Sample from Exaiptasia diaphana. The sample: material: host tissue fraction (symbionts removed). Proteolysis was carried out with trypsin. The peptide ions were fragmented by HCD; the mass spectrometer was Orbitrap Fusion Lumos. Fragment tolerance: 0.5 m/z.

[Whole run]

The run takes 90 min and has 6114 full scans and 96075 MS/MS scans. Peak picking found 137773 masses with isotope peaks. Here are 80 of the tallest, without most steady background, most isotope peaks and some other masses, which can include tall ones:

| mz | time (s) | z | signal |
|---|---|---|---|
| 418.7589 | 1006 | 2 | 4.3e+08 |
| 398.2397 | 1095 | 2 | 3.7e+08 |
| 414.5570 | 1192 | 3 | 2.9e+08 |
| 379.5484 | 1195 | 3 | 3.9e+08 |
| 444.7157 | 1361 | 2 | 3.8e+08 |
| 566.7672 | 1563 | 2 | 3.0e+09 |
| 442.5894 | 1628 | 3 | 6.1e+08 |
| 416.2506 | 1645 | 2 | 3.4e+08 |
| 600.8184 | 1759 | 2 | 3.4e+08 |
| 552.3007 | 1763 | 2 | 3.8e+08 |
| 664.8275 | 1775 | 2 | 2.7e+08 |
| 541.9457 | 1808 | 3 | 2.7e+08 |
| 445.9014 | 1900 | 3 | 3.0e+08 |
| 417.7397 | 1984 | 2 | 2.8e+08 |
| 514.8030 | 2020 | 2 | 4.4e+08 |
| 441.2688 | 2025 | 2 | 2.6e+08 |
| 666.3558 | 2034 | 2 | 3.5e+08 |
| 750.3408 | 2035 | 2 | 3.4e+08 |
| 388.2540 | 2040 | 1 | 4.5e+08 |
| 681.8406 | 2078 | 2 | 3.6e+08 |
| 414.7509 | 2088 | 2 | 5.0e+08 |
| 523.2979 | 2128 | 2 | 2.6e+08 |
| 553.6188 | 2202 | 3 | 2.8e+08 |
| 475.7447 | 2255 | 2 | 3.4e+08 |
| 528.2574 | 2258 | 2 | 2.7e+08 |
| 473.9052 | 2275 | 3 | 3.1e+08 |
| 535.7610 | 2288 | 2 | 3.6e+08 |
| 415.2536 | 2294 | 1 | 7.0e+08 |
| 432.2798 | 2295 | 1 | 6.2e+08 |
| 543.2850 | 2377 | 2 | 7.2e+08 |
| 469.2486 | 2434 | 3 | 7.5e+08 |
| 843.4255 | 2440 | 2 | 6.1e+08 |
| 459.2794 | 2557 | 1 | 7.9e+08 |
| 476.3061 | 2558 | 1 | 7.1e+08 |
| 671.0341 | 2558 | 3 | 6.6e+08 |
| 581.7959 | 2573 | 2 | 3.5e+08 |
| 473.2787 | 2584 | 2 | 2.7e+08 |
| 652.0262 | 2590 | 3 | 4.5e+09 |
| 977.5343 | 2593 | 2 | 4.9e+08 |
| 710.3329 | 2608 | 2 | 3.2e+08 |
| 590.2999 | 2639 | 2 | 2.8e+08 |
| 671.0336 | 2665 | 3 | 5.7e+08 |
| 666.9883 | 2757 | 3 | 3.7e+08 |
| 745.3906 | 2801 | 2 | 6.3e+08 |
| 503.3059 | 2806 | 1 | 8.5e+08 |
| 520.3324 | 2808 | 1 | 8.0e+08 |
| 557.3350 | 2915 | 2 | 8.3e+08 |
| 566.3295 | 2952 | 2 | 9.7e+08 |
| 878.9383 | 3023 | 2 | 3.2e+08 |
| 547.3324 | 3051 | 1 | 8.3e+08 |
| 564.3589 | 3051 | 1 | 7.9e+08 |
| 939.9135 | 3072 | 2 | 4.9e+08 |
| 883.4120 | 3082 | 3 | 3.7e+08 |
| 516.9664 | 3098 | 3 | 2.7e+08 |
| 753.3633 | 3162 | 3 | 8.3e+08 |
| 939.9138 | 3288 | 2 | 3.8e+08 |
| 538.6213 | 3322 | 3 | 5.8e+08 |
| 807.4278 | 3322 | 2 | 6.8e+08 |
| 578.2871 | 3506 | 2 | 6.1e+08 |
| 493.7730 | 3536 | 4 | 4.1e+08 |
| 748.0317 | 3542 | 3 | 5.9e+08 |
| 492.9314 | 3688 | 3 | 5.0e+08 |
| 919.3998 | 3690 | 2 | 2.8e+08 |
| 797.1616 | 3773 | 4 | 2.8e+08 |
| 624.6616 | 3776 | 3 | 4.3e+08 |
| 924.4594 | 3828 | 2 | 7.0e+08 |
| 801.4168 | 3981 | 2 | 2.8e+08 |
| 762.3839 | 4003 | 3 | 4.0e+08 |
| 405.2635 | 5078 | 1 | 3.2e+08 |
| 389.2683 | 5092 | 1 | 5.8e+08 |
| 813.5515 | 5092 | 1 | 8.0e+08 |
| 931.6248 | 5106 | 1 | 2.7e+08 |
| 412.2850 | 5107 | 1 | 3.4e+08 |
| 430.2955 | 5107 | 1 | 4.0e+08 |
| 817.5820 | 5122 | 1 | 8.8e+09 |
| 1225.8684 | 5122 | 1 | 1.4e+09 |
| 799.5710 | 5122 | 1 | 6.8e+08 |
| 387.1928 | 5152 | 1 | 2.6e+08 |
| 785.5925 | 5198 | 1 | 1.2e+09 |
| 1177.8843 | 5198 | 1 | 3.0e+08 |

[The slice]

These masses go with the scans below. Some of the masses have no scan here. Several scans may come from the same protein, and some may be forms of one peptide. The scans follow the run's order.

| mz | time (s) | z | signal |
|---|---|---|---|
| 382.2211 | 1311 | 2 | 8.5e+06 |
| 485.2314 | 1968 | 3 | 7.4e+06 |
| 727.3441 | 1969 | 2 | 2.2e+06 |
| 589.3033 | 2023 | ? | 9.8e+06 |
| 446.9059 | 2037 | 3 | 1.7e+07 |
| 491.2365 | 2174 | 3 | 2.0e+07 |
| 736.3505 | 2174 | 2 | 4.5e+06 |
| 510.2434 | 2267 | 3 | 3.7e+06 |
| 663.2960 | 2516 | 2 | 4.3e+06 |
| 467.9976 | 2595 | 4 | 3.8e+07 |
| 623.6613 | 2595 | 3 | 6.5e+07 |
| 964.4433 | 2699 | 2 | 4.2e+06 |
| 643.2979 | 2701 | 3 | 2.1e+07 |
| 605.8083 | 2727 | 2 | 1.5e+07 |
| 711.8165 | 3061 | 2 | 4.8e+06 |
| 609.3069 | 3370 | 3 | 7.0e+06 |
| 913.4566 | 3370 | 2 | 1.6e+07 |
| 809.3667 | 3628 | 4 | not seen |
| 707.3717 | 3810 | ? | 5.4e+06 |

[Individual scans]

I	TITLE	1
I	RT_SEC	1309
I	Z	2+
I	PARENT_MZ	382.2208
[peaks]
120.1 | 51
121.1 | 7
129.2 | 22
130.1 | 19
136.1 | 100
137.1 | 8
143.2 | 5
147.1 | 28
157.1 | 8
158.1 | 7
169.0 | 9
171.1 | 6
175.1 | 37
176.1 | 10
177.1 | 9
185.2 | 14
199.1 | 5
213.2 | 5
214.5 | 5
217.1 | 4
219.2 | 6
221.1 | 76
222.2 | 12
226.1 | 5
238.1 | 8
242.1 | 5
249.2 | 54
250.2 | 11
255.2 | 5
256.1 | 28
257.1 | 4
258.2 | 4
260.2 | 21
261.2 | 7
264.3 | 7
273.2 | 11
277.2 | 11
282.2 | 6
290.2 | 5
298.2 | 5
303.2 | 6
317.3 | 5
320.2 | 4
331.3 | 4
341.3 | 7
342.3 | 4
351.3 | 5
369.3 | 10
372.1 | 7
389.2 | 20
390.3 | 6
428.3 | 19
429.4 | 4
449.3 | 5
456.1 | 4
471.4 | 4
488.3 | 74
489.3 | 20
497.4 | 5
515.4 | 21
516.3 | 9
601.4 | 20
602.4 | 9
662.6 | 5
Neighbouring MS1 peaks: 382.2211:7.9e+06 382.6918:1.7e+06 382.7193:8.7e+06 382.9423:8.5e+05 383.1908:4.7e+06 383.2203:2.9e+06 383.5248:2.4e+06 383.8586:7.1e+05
Interpretation: TFSPALK (confidence 90%)
From: GST C-terminal domain-containing protein (A0A913XX41)
Ions assigned: 120.1 (immonium F), 129.2 (y1-H2O), 147.1 (y1), 221.1 (a2), 249.2 (b2), 260.2 (y2), 331.3 (y3), 428.3 (y4), 429.4 (y4 isotope), 497.4 (y5-H2O), 515.4 (y5), 516.3 (y5 isotope)

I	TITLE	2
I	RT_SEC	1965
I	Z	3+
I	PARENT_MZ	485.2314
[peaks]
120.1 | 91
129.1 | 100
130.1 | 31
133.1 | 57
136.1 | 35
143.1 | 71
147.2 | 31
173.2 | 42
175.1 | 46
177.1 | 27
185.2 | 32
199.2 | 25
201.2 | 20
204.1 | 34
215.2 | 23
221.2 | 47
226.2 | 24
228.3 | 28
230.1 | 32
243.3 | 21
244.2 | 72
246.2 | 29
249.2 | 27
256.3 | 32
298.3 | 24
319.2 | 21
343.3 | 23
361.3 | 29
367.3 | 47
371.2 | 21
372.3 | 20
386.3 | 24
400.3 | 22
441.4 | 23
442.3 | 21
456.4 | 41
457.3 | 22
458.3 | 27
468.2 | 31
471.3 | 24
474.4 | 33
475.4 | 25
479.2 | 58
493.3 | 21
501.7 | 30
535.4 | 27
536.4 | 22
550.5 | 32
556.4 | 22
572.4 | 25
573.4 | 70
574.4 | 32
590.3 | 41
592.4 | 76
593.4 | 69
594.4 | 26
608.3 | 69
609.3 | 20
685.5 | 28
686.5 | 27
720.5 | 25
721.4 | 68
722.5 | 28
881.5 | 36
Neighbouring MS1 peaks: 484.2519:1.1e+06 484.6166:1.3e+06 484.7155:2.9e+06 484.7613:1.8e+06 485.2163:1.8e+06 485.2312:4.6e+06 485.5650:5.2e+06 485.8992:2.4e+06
Interpretation: KFPTVC(+57.02)LEC(+57.02)DGK (confidence 99%)
From: GST C-terminal domain-containing protein (A0A913XX41)
Ions assigned: 120.1 (immonium F), 129.1 (y1-H2O), 147.2 (y1), 204.1 (y2), 319.2 (y3), 361.3 (y6 2+), 367.3 (b6 2+), 441.4 (y7 2+), 456.4 (b4-H2O), 474.4 (b4), 479.2 (y4), 556.4 (b5-NH3), 573.4 (b5), 574.4 (b5 isotope), 608.3 (y5), 609.3 (y5 isotope), 721.4 (y6), 722.5 (y6 isotope), 881.5 (y7)

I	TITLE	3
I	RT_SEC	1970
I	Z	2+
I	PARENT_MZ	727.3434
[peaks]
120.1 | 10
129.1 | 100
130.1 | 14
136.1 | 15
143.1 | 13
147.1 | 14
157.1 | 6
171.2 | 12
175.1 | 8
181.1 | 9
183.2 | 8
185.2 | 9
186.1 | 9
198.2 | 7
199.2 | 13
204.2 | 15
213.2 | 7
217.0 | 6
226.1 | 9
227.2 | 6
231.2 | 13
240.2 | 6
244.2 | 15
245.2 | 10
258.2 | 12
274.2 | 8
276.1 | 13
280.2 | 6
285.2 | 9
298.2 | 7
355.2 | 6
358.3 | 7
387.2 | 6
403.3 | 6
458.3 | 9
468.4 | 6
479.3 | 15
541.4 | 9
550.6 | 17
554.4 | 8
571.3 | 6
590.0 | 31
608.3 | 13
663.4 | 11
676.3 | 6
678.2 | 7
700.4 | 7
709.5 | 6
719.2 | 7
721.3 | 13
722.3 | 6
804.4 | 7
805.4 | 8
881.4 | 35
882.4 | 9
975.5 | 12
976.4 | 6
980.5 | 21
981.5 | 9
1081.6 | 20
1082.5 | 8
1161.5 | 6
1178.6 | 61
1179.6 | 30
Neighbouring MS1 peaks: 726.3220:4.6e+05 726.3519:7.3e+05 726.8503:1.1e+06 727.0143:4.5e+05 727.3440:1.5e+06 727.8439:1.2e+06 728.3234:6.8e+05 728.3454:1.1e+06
Same neutral mass as scan 2, in a different charge state and at about the same time. The peaks in common include that scan's y1, y2, y4, y5, y6 and y7.
Interpretation: KFPTVC(+57.02)LEC(+57.02)DGK (confidence 99%)
From: GST C-terminal domain-containing protein (A0A913XX41)
Ions assigned: 120.1 (immonium F), 129.1 (y1-H2O), 147.1 (y1), 204.2 (y2), 258.2 (b2-H2O), 276.1 (b2), 355.2 (b3-H2O), 479.3 (y4), 541.4 (y9 2+), 590.0 (y10 2+), 608.3 (y5), 663.4 (y11 2+), 721.3 (y6), 722.3 (y6 isotope), 881.4 (y7), 882.4 (y7 isotope), 975.5 (b8), 976.4 (b8 isotope), 980.5 (y8), 981.5 (y8 isotope), 1081.6 (y9), 1082.5 (y9 isotope), 1161.5 (y10-NH3), 1178.6 (y10), 1179.6 (y10 isotope)

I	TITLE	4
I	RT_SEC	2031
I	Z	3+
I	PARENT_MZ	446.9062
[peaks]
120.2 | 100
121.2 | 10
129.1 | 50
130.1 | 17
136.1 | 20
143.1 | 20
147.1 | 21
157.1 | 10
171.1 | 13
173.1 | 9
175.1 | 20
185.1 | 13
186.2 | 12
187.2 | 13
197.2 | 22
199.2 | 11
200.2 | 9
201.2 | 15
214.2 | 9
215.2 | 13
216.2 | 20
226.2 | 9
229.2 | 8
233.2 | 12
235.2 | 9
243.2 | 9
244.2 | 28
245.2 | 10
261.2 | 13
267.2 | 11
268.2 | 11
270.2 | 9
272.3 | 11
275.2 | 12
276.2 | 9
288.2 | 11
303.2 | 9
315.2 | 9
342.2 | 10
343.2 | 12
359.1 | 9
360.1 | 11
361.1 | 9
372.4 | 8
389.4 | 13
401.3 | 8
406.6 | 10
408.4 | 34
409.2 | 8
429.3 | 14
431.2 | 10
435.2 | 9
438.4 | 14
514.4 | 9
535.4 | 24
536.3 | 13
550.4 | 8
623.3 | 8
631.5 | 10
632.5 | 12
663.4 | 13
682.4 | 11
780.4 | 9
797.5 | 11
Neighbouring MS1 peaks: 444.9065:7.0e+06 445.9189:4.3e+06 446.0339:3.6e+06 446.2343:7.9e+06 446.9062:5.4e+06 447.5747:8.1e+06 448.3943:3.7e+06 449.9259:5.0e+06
Interpretation: TNVNLDFPYKK (confidence 99%)
From: GST C-terminal domain-containing protein (A0A913XX41)
Ions assigned: 120.2 (immonium F), 129.1 (y1-H2O), 136.1 (immonium Y), 147.1 (y1), 199.2 (b2-NH3), 216.2 (b2), 275.2 (y2), 315.2 (b3), 401.3 (a4), 429.3 (b4), 438.4 (y3), 535.4 (y4), 682.4 (y5), 797.5 (y6)

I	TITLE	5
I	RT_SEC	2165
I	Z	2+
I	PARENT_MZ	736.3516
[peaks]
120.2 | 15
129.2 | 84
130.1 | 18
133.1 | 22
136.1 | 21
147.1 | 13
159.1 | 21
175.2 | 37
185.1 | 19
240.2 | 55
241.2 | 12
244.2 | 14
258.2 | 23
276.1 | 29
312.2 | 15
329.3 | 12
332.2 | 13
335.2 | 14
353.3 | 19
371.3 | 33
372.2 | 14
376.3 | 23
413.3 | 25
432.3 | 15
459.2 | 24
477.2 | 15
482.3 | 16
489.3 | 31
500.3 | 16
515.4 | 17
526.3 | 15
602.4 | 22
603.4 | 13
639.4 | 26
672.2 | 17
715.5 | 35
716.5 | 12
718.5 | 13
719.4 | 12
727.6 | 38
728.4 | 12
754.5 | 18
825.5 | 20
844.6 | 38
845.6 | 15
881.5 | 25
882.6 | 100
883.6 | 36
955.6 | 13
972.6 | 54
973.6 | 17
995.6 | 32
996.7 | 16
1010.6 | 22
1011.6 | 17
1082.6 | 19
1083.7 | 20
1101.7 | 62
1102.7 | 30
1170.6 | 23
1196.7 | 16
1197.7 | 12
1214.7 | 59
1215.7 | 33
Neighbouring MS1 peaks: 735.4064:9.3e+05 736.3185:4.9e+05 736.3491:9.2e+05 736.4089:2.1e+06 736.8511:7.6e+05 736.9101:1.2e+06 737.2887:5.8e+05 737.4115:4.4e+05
Interpretation: DC(+57.02)NSLGADIITHR (confidence 99%)
From: GST C-terminal domain-containing protein (A0A913XX41)
Ions assigned: 175.2 (y1), 258.2 (b2-H2O), 276.1 (b2), 312.2 (y2), 413.3 (y3), 459.2 (b4-H2O), 477.2 (b4), 526.3 (y4), 639.4 (y5), 727.6 (precursor-H2O 2+), 754.5 (y6), 825.5 (y7), 882.6 (y8), 883.6 (y8 isotope), 995.6 (y9), 996.7 (y9 isotope), 1082.6 (y10), 1196.7 (y11), 1197.7 (y11 isotope)

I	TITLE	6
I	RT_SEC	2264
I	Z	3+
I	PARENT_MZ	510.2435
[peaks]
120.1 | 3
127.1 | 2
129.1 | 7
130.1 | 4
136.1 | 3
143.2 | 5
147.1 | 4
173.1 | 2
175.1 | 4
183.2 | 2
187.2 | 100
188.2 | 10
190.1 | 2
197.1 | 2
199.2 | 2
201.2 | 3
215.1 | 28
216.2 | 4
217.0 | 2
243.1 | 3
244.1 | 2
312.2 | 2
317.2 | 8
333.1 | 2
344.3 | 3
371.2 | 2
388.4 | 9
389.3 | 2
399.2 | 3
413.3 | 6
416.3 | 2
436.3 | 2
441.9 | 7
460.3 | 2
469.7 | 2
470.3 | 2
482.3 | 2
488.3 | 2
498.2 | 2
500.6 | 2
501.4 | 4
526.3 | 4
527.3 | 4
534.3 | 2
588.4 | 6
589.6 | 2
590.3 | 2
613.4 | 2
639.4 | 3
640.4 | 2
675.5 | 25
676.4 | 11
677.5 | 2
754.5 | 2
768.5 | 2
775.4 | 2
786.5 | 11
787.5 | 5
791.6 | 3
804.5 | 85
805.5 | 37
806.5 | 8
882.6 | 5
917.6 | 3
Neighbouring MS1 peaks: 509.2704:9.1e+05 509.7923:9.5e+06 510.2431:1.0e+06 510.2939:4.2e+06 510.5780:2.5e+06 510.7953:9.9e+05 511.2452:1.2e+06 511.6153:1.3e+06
Interpretation: (+57.02)-DC(+57.02)NSLGADIITHR (confidence 35%)
From: GST C-terminal domain-containing protein (A0A913XX41), if the peptide is right
Ions assigned: 173.1 (b1), 175.1 (y1), 312.2 (y2), 333.1 (b2), 388.4 (b7 2+), 441.9 (y8 2+), 526.3 (y4), 534.3 (b4), 639.4 (y5), 754.5 (y6), 775.4 (b7), 882.6 (y8)

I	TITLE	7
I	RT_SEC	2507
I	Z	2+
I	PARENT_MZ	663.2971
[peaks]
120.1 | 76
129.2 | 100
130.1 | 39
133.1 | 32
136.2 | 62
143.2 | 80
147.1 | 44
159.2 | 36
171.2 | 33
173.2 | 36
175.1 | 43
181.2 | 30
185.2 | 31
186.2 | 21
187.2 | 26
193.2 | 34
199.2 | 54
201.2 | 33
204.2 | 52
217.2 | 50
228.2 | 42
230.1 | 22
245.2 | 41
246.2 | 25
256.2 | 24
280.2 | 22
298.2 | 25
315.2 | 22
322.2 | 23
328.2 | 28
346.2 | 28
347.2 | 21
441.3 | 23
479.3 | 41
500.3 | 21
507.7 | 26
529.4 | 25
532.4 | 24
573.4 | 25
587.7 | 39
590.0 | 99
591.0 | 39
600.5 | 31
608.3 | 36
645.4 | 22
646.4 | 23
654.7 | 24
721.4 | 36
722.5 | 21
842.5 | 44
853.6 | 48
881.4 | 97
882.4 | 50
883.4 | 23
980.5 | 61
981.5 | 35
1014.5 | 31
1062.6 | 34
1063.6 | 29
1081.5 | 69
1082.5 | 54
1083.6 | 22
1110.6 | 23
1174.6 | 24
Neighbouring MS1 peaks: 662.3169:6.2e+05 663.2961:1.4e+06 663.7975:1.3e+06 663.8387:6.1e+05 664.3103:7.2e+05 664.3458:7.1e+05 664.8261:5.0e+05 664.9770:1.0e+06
Against scan 3, this peptide measures about 128.09 Da lighter. The peaks in common include that scan's y2, y4, y5, y6, y7, y8, y9 and y10 2+.
Interpretation: FPTVC(+57.02)LEC(+57.02)DGK (confidence 99%)
From: GST C-terminal domain-containing protein (A0A913XX41)
Ions assigned: 129.2 (y1-H2O), 147.1 (y1), 187.2 (y2-NH3), 204.2 (y2), 217.2 (a2), 245.2 (b2), 328.2 (b3-H2O), 346.2 (b3), 441.3 (y7 2+), 479.3 (y4), 532.4 (y9-H2O 2+), 590.0 (y10 2+), 608.3 (y5), 654.7 (precursor-H2O 2+), 721.4 (y6), 722.5 (y6 isotope), 881.4 (y7), 882.4 (y7 isotope), 980.5 (y8), 981.5 (y8 isotope), 1081.5 (y9), 1082.5 (y9 isotope)

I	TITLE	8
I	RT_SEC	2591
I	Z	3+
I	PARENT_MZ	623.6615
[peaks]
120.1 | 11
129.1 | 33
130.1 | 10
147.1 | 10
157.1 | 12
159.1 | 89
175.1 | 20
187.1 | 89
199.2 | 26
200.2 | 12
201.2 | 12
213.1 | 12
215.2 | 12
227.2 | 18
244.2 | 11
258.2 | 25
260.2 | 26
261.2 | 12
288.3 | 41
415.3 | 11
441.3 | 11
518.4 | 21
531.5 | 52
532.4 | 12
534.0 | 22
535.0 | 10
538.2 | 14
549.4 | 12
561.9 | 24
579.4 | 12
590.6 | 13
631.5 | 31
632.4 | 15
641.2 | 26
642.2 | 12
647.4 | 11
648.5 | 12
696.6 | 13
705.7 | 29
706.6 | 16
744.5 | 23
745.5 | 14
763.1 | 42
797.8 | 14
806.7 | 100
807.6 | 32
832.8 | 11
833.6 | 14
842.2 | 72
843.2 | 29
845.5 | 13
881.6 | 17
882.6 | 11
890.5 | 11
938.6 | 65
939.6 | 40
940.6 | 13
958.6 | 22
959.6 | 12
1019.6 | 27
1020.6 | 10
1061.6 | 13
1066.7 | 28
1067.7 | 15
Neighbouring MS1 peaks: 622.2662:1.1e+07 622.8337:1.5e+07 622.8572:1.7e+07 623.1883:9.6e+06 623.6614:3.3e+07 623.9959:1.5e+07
Interpretation: DAASDETLKGHLLTELR (confidence 99%)
From: GST C-terminal domain-containing protein (A0A913XX41)
Ions assigned: 157.1 (y1-H2O), 159.1 (a2), 175.1 (y1), 187.1 (b2), 258.2 (b3), 288.3 (y2), 441.3 (y7 2+), 518.4 (y4), 534.0 (y9 2+), 590.6 (y10 2+), 631.5 (y5), 632.4 (y5 isotope), 641.2 (y11 2+), 705.7 (y12 2+), 744.5 (y6), 745.5 (y6 isotope), 763.1 (y13 2+), 806.7 (y14 2+), 842.2 (y15 2+), 881.6 (y7), 882.6 (y7 isotope), 938.6 (y8), 939.6 (y8 isotope), 1066.7 (y9), 1067.7 (y9 isotope)

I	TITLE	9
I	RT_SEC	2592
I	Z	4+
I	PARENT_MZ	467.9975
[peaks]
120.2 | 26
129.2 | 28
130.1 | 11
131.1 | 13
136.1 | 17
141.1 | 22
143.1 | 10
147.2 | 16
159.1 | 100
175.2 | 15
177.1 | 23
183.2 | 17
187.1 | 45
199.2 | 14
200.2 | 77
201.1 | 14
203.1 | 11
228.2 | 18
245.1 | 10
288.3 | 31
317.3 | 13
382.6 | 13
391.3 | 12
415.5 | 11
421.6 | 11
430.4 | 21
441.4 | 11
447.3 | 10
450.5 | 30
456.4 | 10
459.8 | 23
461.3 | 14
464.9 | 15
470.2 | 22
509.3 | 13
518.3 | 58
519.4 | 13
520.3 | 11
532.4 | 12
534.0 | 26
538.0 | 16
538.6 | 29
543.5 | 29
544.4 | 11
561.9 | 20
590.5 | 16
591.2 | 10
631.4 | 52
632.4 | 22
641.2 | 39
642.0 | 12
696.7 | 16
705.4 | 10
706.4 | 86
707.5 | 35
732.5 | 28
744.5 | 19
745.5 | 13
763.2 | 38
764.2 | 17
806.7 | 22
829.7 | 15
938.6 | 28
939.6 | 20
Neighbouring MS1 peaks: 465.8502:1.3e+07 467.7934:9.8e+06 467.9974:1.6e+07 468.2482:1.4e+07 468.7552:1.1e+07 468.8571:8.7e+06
The same neutral mass as scan 8, in a different charge state and at about the same time. The peaks in common include scan 8's y7 2+, y8, y9 2+, y10 2+, y11 2+, y12 2+, y13 2+ and y14 2+.
Interpretation: DAASDETLKGHLLTELR (confidence 99%)
From: GST C-terminal domain-containing protein (A0A913XX41)
Ions assigned: 159.1 (a2), 175.2 (y1), 187.1 (b2), 288.3 (y2), 441.4 (y7 2+), 518.3 (y4), 519.4 (y4 isotope), 534.0 (y9 2+), 590.5 (y10 2+), 631.4 (y5), 632.4 (y5 isotope), 641.2 (y11 2+), 705.4 (y12 2+), 744.5 (y6), 763.2 (y13 2+), 806.7 (y14 2+), 938.6 (y8), 939.6 (y8 isotope)

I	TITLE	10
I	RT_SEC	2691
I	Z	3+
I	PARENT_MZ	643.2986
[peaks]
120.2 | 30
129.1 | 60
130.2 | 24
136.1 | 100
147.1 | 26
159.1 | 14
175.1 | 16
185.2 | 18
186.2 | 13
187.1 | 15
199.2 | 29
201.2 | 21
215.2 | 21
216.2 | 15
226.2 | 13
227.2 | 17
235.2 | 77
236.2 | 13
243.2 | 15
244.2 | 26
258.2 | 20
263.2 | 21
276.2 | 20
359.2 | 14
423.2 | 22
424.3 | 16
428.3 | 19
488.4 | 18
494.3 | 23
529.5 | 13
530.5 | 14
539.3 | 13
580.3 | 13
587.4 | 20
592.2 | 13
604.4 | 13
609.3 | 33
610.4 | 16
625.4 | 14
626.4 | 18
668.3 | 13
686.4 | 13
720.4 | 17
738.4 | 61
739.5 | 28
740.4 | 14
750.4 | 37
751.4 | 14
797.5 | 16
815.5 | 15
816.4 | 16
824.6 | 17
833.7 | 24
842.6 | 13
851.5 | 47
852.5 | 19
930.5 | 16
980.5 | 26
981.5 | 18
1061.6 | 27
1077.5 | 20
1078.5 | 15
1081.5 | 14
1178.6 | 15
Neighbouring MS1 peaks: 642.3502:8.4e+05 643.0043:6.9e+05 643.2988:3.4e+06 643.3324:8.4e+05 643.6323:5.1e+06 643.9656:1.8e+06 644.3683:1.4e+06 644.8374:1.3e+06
Interpretation: YVDKDEPTEIEDAFEK (confidence 99%)
From: GST C-terminal domain-containing protein (A0A913XX41)
Ions assigned: 120.2 (immonium F), 129.1 (y1-H2O), 136.1 (immonium Y), 147.1 (y1), 235.2 (a2), 258.2 (y2-H2O), 263.2 (b2), 276.2 (y2), 423.2 (y3), 488.4 (b4-H2O), 494.3 (y4), 530.5 (b9-H2O 2+), 539.3 (b9 2+), 609.3 (y5), 610.4 (y5 isotope), 720.4 (y6-H2O), 738.4 (y6), 739.5 (y6 isotope), 750.4 (b6), 751.4 (b6 isotope), 824.6 (y14-H2O 2+), 833.7 (y14 2+), 851.5 (y7), 852.5 (y7 isotope), 980.5 (y8), 981.5 (y8 isotope), 1077.5 (b9), 1078.5 (b9 isotope), 1081.5 (y9), 1178.6 (y10)

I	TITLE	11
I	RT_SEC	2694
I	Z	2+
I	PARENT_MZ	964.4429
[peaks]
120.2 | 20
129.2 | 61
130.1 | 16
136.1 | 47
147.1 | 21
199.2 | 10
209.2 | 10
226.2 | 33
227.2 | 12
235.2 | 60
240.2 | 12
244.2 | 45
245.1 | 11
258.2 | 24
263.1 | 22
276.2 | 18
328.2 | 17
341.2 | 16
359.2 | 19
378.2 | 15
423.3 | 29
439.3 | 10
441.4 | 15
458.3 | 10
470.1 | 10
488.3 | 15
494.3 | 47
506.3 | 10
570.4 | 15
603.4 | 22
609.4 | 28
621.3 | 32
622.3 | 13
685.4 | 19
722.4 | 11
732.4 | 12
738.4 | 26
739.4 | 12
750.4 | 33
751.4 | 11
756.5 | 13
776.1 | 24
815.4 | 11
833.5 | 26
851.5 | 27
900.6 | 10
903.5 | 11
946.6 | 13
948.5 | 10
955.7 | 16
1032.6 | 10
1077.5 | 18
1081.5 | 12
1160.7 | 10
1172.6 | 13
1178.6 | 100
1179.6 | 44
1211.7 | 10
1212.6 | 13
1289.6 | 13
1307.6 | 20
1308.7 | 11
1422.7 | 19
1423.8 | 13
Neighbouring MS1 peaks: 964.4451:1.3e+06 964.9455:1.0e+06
The same neutral mass as scan 10, in a different charge state and at about the same time. Recurring here: that scan's y2, y3, y4, y5, y6, y7, y9 and y10.
Interpretation: YVDKDEPTEIEDAFEK (confidence 99%)
From: GST C-terminal domain-containing protein (A0A913XX41)
Ions assigned: 120.2 (immonium F), 129.2 (y1-H2O), 147.1 (y1), 235.2 (a2), 258.2 (y2-H2O), 263.1 (b2), 276.2 (y2), 378.2 (b3), 423.3 (y3), 488.3 (b4-H2O), 494.3 (y4), 506.3 (b4), 603.4 (b5-H2O), 609.4 (y5), 621.3 (b5), 622.3 (b5 isotope), 722.4 (a6), 732.4 (b6-H2O), 738.4 (y6), 739.4 (y6 isotope), 750.4 (b6), 751.4 (b6 isotope), 776.1 (y13 2+), 833.5 (y14 2+ or y7-H2O), 851.5 (y7), 948.5 (b8), 955.7 (precursor-H2O 2+), 1077.5 (b9), 1081.5 (y9), 1172.6 (b10-H2O), 1178.6 (y10), 1179.6 (y10 isotope), 1289.6 (y11-H2O), 1307.6 (y11), 1308.7 (y11 isotope), 1422.7 (y12), 1423.8 (y12 isotope)

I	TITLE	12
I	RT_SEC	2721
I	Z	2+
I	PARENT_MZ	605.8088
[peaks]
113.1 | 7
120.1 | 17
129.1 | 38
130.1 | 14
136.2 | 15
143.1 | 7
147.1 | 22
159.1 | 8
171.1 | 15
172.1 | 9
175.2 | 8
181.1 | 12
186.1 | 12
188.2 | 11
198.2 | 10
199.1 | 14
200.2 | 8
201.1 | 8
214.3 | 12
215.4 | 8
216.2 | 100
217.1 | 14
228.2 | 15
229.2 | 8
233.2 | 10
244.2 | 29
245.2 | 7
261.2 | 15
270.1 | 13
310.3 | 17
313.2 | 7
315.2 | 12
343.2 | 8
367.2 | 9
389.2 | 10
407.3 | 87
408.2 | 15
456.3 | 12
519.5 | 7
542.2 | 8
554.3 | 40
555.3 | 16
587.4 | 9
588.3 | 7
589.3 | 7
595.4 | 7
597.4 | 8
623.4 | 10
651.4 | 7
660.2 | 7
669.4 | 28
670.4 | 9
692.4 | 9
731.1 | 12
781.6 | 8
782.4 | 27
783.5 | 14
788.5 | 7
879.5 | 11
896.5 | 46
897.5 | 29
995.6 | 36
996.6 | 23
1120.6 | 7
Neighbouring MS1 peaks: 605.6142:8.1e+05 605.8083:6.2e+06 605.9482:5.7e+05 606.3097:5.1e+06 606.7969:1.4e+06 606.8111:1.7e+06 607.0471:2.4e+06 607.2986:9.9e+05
Against scan 4, the neutral mass is about 128.09 Da lighter. Recurring here: that scan's b2, b3 and y1. Moved by the same mass: that scan's y3 to 310.3 (y2 here), y4 to 407.3 (y3 here), y5 to 554.3 (y4 here), y6 to 669.4 (y5 here).
Interpretation: TNVNLDFPYK (confidence 99%)
From: GST C-terminal domain-containing protein (A0A913XX41)
Ions assigned: 120.1 (immonium F), 129.1 (y1-H2O), 136.2 (immonium Y), 147.1 (y1), 188.2 (a2), 198.2 (b2-H2O), 199.1 (b2-NH3), 216.2 (b2), 310.3 (y2), 315.2 (b3), 389.2 (y3-H2O), 407.3 (y3), 408.2 (y3 isotope), 554.3 (y4), 555.3 (y4 isotope), 651.4 (y5-H2O), 669.4 (y5), 670.4 (y5 isotope), 782.4 (y6), 783.5 (y6 isotope), 879.5 (y7-NH3), 896.5 (y7), 897.5 (y7 isotope), 995.6 (y8), 996.6 (y8 isotope)

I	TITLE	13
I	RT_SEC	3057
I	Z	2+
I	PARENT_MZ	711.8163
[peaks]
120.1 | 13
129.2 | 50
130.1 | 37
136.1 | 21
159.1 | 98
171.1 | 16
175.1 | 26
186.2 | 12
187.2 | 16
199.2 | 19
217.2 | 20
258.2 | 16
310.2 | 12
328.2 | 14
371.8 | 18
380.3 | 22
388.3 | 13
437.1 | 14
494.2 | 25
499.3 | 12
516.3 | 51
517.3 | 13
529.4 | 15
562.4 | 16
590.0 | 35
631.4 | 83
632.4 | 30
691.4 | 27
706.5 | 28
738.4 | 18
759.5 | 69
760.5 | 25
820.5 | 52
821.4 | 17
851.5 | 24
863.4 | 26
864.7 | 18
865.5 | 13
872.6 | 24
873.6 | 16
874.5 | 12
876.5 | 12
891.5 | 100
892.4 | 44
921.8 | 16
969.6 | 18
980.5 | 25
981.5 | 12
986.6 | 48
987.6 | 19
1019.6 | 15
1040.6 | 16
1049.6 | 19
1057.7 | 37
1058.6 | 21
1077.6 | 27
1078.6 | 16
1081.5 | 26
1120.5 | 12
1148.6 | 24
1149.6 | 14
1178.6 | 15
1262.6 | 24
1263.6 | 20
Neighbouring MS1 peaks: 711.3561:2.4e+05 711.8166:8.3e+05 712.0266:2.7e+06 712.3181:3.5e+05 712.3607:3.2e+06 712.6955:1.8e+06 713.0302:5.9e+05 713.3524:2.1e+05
Compared with scan 11, the neutral mass is about 505.25 Da lighter. Recurring here: scan 11's y4, y6, y7, y9 and y10.
Interpretation: DEPTEIEDAFEK (confidence 90%)
From: GST C-terminal domain-containing protein (A0A913XX41)
Ions assigned: 120.1 (immonium F), 129.2 (y1-H2O), 217.2 (a2), 258.2 (y2-H2O), 494.2 (y4), 590.0 (y10 2+), 738.4 (y6), 851.5 (y7), 980.5 (y8), 981.5 (y8 isotope), 1081.5 (y9), 1178.6 (y10)

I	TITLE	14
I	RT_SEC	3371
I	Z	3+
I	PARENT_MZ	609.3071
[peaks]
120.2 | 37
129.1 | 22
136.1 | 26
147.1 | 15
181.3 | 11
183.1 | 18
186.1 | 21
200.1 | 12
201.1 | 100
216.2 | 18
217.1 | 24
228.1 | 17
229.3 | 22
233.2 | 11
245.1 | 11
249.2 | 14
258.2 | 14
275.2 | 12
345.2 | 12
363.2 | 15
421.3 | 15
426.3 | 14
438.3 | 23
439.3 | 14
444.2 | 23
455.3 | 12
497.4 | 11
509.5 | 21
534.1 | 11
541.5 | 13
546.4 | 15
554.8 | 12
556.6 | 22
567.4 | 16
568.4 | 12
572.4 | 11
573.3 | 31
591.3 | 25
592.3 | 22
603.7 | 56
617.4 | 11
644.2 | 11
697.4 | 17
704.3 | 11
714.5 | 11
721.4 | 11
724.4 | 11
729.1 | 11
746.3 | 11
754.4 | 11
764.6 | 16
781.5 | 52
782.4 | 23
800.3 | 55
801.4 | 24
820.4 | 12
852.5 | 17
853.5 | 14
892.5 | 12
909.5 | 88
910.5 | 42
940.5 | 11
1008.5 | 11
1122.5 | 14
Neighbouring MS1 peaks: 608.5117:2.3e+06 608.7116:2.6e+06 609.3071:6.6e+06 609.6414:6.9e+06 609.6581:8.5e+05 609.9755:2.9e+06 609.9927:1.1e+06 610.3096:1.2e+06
Interpretation: DINTFINVGAGNTAYQK (confidence 99%)
From: GST C-terminal domain-containing protein (A0A913XX41)
Ions assigned: 120.2 (immonium F), 136.1 (immonium Y), 147.1 (y1), 201.1 (a2), 229.3 (b2), 258.2 (y2-NH3), 275.2 (y2), 426.3 (b4-H2O), 438.3 (y3), 444.2 (b4), 455.3 (y9 2+), 509.5 (y4), 573.3 (b5-H2O), 591.3 (b5), 603.7 (precursor-H2O 3+), 704.3 (b6), 724.4 (y6), 781.5 (y7), 782.4 (y7 isotope), 800.3 (b7-H2O), 801.4 (b7-H2O isotope), 852.5 (y8), 892.5 (y9-NH3), 909.5 (y9), 910.5 (y9 isotope), 1008.5 (y10), 1122.5 (y11)

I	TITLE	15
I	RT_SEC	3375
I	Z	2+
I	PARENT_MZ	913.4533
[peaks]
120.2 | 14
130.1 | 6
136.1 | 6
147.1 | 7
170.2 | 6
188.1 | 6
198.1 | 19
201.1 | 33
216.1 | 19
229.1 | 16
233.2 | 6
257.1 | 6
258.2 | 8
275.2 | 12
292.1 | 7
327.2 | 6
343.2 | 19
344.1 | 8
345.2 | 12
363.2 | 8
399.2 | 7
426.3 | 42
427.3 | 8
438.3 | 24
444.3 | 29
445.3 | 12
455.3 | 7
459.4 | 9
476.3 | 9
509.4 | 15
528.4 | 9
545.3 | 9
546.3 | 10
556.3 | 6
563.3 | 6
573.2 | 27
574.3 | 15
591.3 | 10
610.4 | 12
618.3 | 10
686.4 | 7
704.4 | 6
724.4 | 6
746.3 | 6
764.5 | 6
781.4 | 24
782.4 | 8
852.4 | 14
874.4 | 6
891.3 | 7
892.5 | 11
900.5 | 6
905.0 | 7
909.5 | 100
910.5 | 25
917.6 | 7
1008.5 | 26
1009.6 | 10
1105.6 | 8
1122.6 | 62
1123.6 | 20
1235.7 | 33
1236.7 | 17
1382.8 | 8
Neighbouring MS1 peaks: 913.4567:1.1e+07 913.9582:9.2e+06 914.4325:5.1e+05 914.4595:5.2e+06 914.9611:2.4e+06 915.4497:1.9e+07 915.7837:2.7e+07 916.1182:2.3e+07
Same neutral mass as scan 14, at another charge and at about the same time. Recurring here: that scan's y4, y6, y7, y8, y9, y9 2+, y10 and y11.
Interpretation: DINTFINVGAGNTAYQK (confidence 99%)
From: GST C-terminal domain-containing protein (A0A913XX41)
Ions assigned: 120.2 (immonium F), 130.1 (y1-NH3), 136.1 (immonium Y), 147.1 (y1), 201.1 (a2), 229.1 (b2), 257.1 (y2-H2O), 258.2 (y2-NH3), 275.2 (y2), 343.2 (b3), 426.3 (b4-H2O), 427.3 (b4-H2O isotope), 438.3 (y3), 444.3 (b4), 445.3 (b4 isotope), 455.3 (y9 2+), 509.4 (y4), 563.3 (a5), 573.2 (b5-H2O), 591.3 (b5), 610.4 (y5), 618.3 (y12 2+), 686.4 (b6-H2O), 704.4 (b6), 724.4 (y6), 764.5 (y7-NH3), 781.4 (y7), 782.4 (y7 isotope), 852.4 (y8), 892.5 (y9-NH3), 900.5 (b8-NH3), 909.5 (y9), 910.5 (y9 isotope), 917.6 (b8), 1008.5 (y10), 1009.6 (y10 isotope), 1105.6 (y11-NH3), 1122.6 (y11), 1123.6 (y11 isotope), 1235.7 (y12), 1236.7 (y12 isotope), 1382.8 (y13)

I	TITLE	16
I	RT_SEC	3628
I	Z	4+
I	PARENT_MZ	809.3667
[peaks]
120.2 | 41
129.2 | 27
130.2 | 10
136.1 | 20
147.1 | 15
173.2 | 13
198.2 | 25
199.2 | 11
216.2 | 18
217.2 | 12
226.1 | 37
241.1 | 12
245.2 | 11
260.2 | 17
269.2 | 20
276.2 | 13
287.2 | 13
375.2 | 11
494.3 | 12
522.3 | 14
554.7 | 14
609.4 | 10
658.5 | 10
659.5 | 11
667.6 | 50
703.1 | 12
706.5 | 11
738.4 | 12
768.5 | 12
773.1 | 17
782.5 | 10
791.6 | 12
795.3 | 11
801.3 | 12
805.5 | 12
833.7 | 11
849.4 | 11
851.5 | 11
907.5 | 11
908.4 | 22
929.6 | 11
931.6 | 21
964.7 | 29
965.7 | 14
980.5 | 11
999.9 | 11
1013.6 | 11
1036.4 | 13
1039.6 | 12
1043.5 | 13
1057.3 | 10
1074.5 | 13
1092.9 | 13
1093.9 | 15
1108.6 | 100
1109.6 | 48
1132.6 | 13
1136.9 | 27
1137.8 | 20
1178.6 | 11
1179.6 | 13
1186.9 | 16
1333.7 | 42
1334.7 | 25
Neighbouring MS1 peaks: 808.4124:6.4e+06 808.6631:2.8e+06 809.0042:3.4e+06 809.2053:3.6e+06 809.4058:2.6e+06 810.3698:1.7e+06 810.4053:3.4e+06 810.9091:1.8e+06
Against scan 10, the neutral mass is about 1306.56 Da heavier. Shared peaks include scan 10's y1, y2, y4, y5, y6, y7, y8 and y10.
Interpretation: FPTVC(+57.02)LEC(+57.02)DGKYVDKDEPTEIEDAFEK (confidence 99%)
From: GST C-terminal domain-containing protein (A0A913XX41)
Ions assigned: 120.2 (immonium F), 129.2 (y1-H2O), 136.1 (immonium Y), 147.1 (y1), 245.2 (b2), 276.2 (y2), 494.3 (y4), 609.4 (y5), 738.4 (y6), 851.5 (y7), 964.7 (y16 2+ or b16 2+), 980.5 (y8), 1057.3 (y18 2+), 1178.6 (y10), 1179.6 (b10)

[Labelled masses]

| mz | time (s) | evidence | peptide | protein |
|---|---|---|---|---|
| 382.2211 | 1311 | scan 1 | TFSPALK | GST C-terminal domain-containing protein (A0A913XX41) |
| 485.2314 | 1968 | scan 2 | KFPTVC(+57.02)LEC(+57.02)DGK | GST C-terminal domain-containing protein (A0A913XX41) |
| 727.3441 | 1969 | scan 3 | KFPTVC(+57.02)LEC(+57.02)DGK | GST C-terminal domain-containing protein (A0A913XX41) |
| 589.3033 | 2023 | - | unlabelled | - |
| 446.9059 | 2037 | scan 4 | TNVNLDFPYKK | GST C-terminal domain-containing protein (A0A913XX41) |
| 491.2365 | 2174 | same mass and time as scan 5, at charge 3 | DC(+57.02)NSLGADIITHR | GST C-terminal domain-containing protein (A0A913XX41) |
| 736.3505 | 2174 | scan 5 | DC(+57.02)NSLGADIITHR | GST C-terminal domain-containing protein (A0A913XX41) |
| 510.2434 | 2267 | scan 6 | (+57.02)-DC(+57.02)NSLGADIITHR (only a guess) | GST C-terminal domain-containing protein (A0A913XX41), if the peptide is right |
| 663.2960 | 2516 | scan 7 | FPTVC(+57.02)LEC(+57.02)DGK | GST C-terminal domain-containing protein (A0A913XX41) |
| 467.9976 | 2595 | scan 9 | DAASDETLKGHLLTELR | GST C-terminal domain-containing protein (A0A913XX41) |
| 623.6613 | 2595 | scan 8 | DAASDETLKGHLLTELR | GST C-terminal domain-containing protein (A0A913XX41) |
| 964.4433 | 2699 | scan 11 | YVDKDEPTEIEDAFEK | GST C-terminal domain-containing protein (A0A913XX41) |
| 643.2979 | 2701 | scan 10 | YVDKDEPTEIEDAFEK | GST C-terminal domain-containing protein (A0A913XX41) |
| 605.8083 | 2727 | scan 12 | TNVNLDFPYK | GST C-terminal domain-containing protein (A0A913XX41) |
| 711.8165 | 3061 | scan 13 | DEPTEIEDAFEK | GST C-terminal domain-containing protein (A0A913XX41) |
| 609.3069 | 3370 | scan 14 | DINTFINVGAGNTAYQK | GST C-terminal domain-containing protein (A0A913XX41) |
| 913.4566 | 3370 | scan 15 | DINTFINVGAGNTAYQK | GST C-terminal domain-containing protein (A0A913XX41) |
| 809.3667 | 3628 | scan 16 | FPTVC(+57.02)LEC(+57.02)DGKYVDKDEPTEIEDAFEK | GST C-terminal domain-containing protein (A0A913XX41) |
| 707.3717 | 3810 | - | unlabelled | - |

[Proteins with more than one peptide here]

- Scans 1, 2, 3, 4, 5, 7, 8, 9, 10, 11, 12, 13, 14, 15 and 16: 11 peptides of GST C-terminal domain-containing protein (A0A913XX41). These scans cover residues 18-30, 55-99, 104-120 and 129-145 of its 269 residues. Scan 6 may belong here too.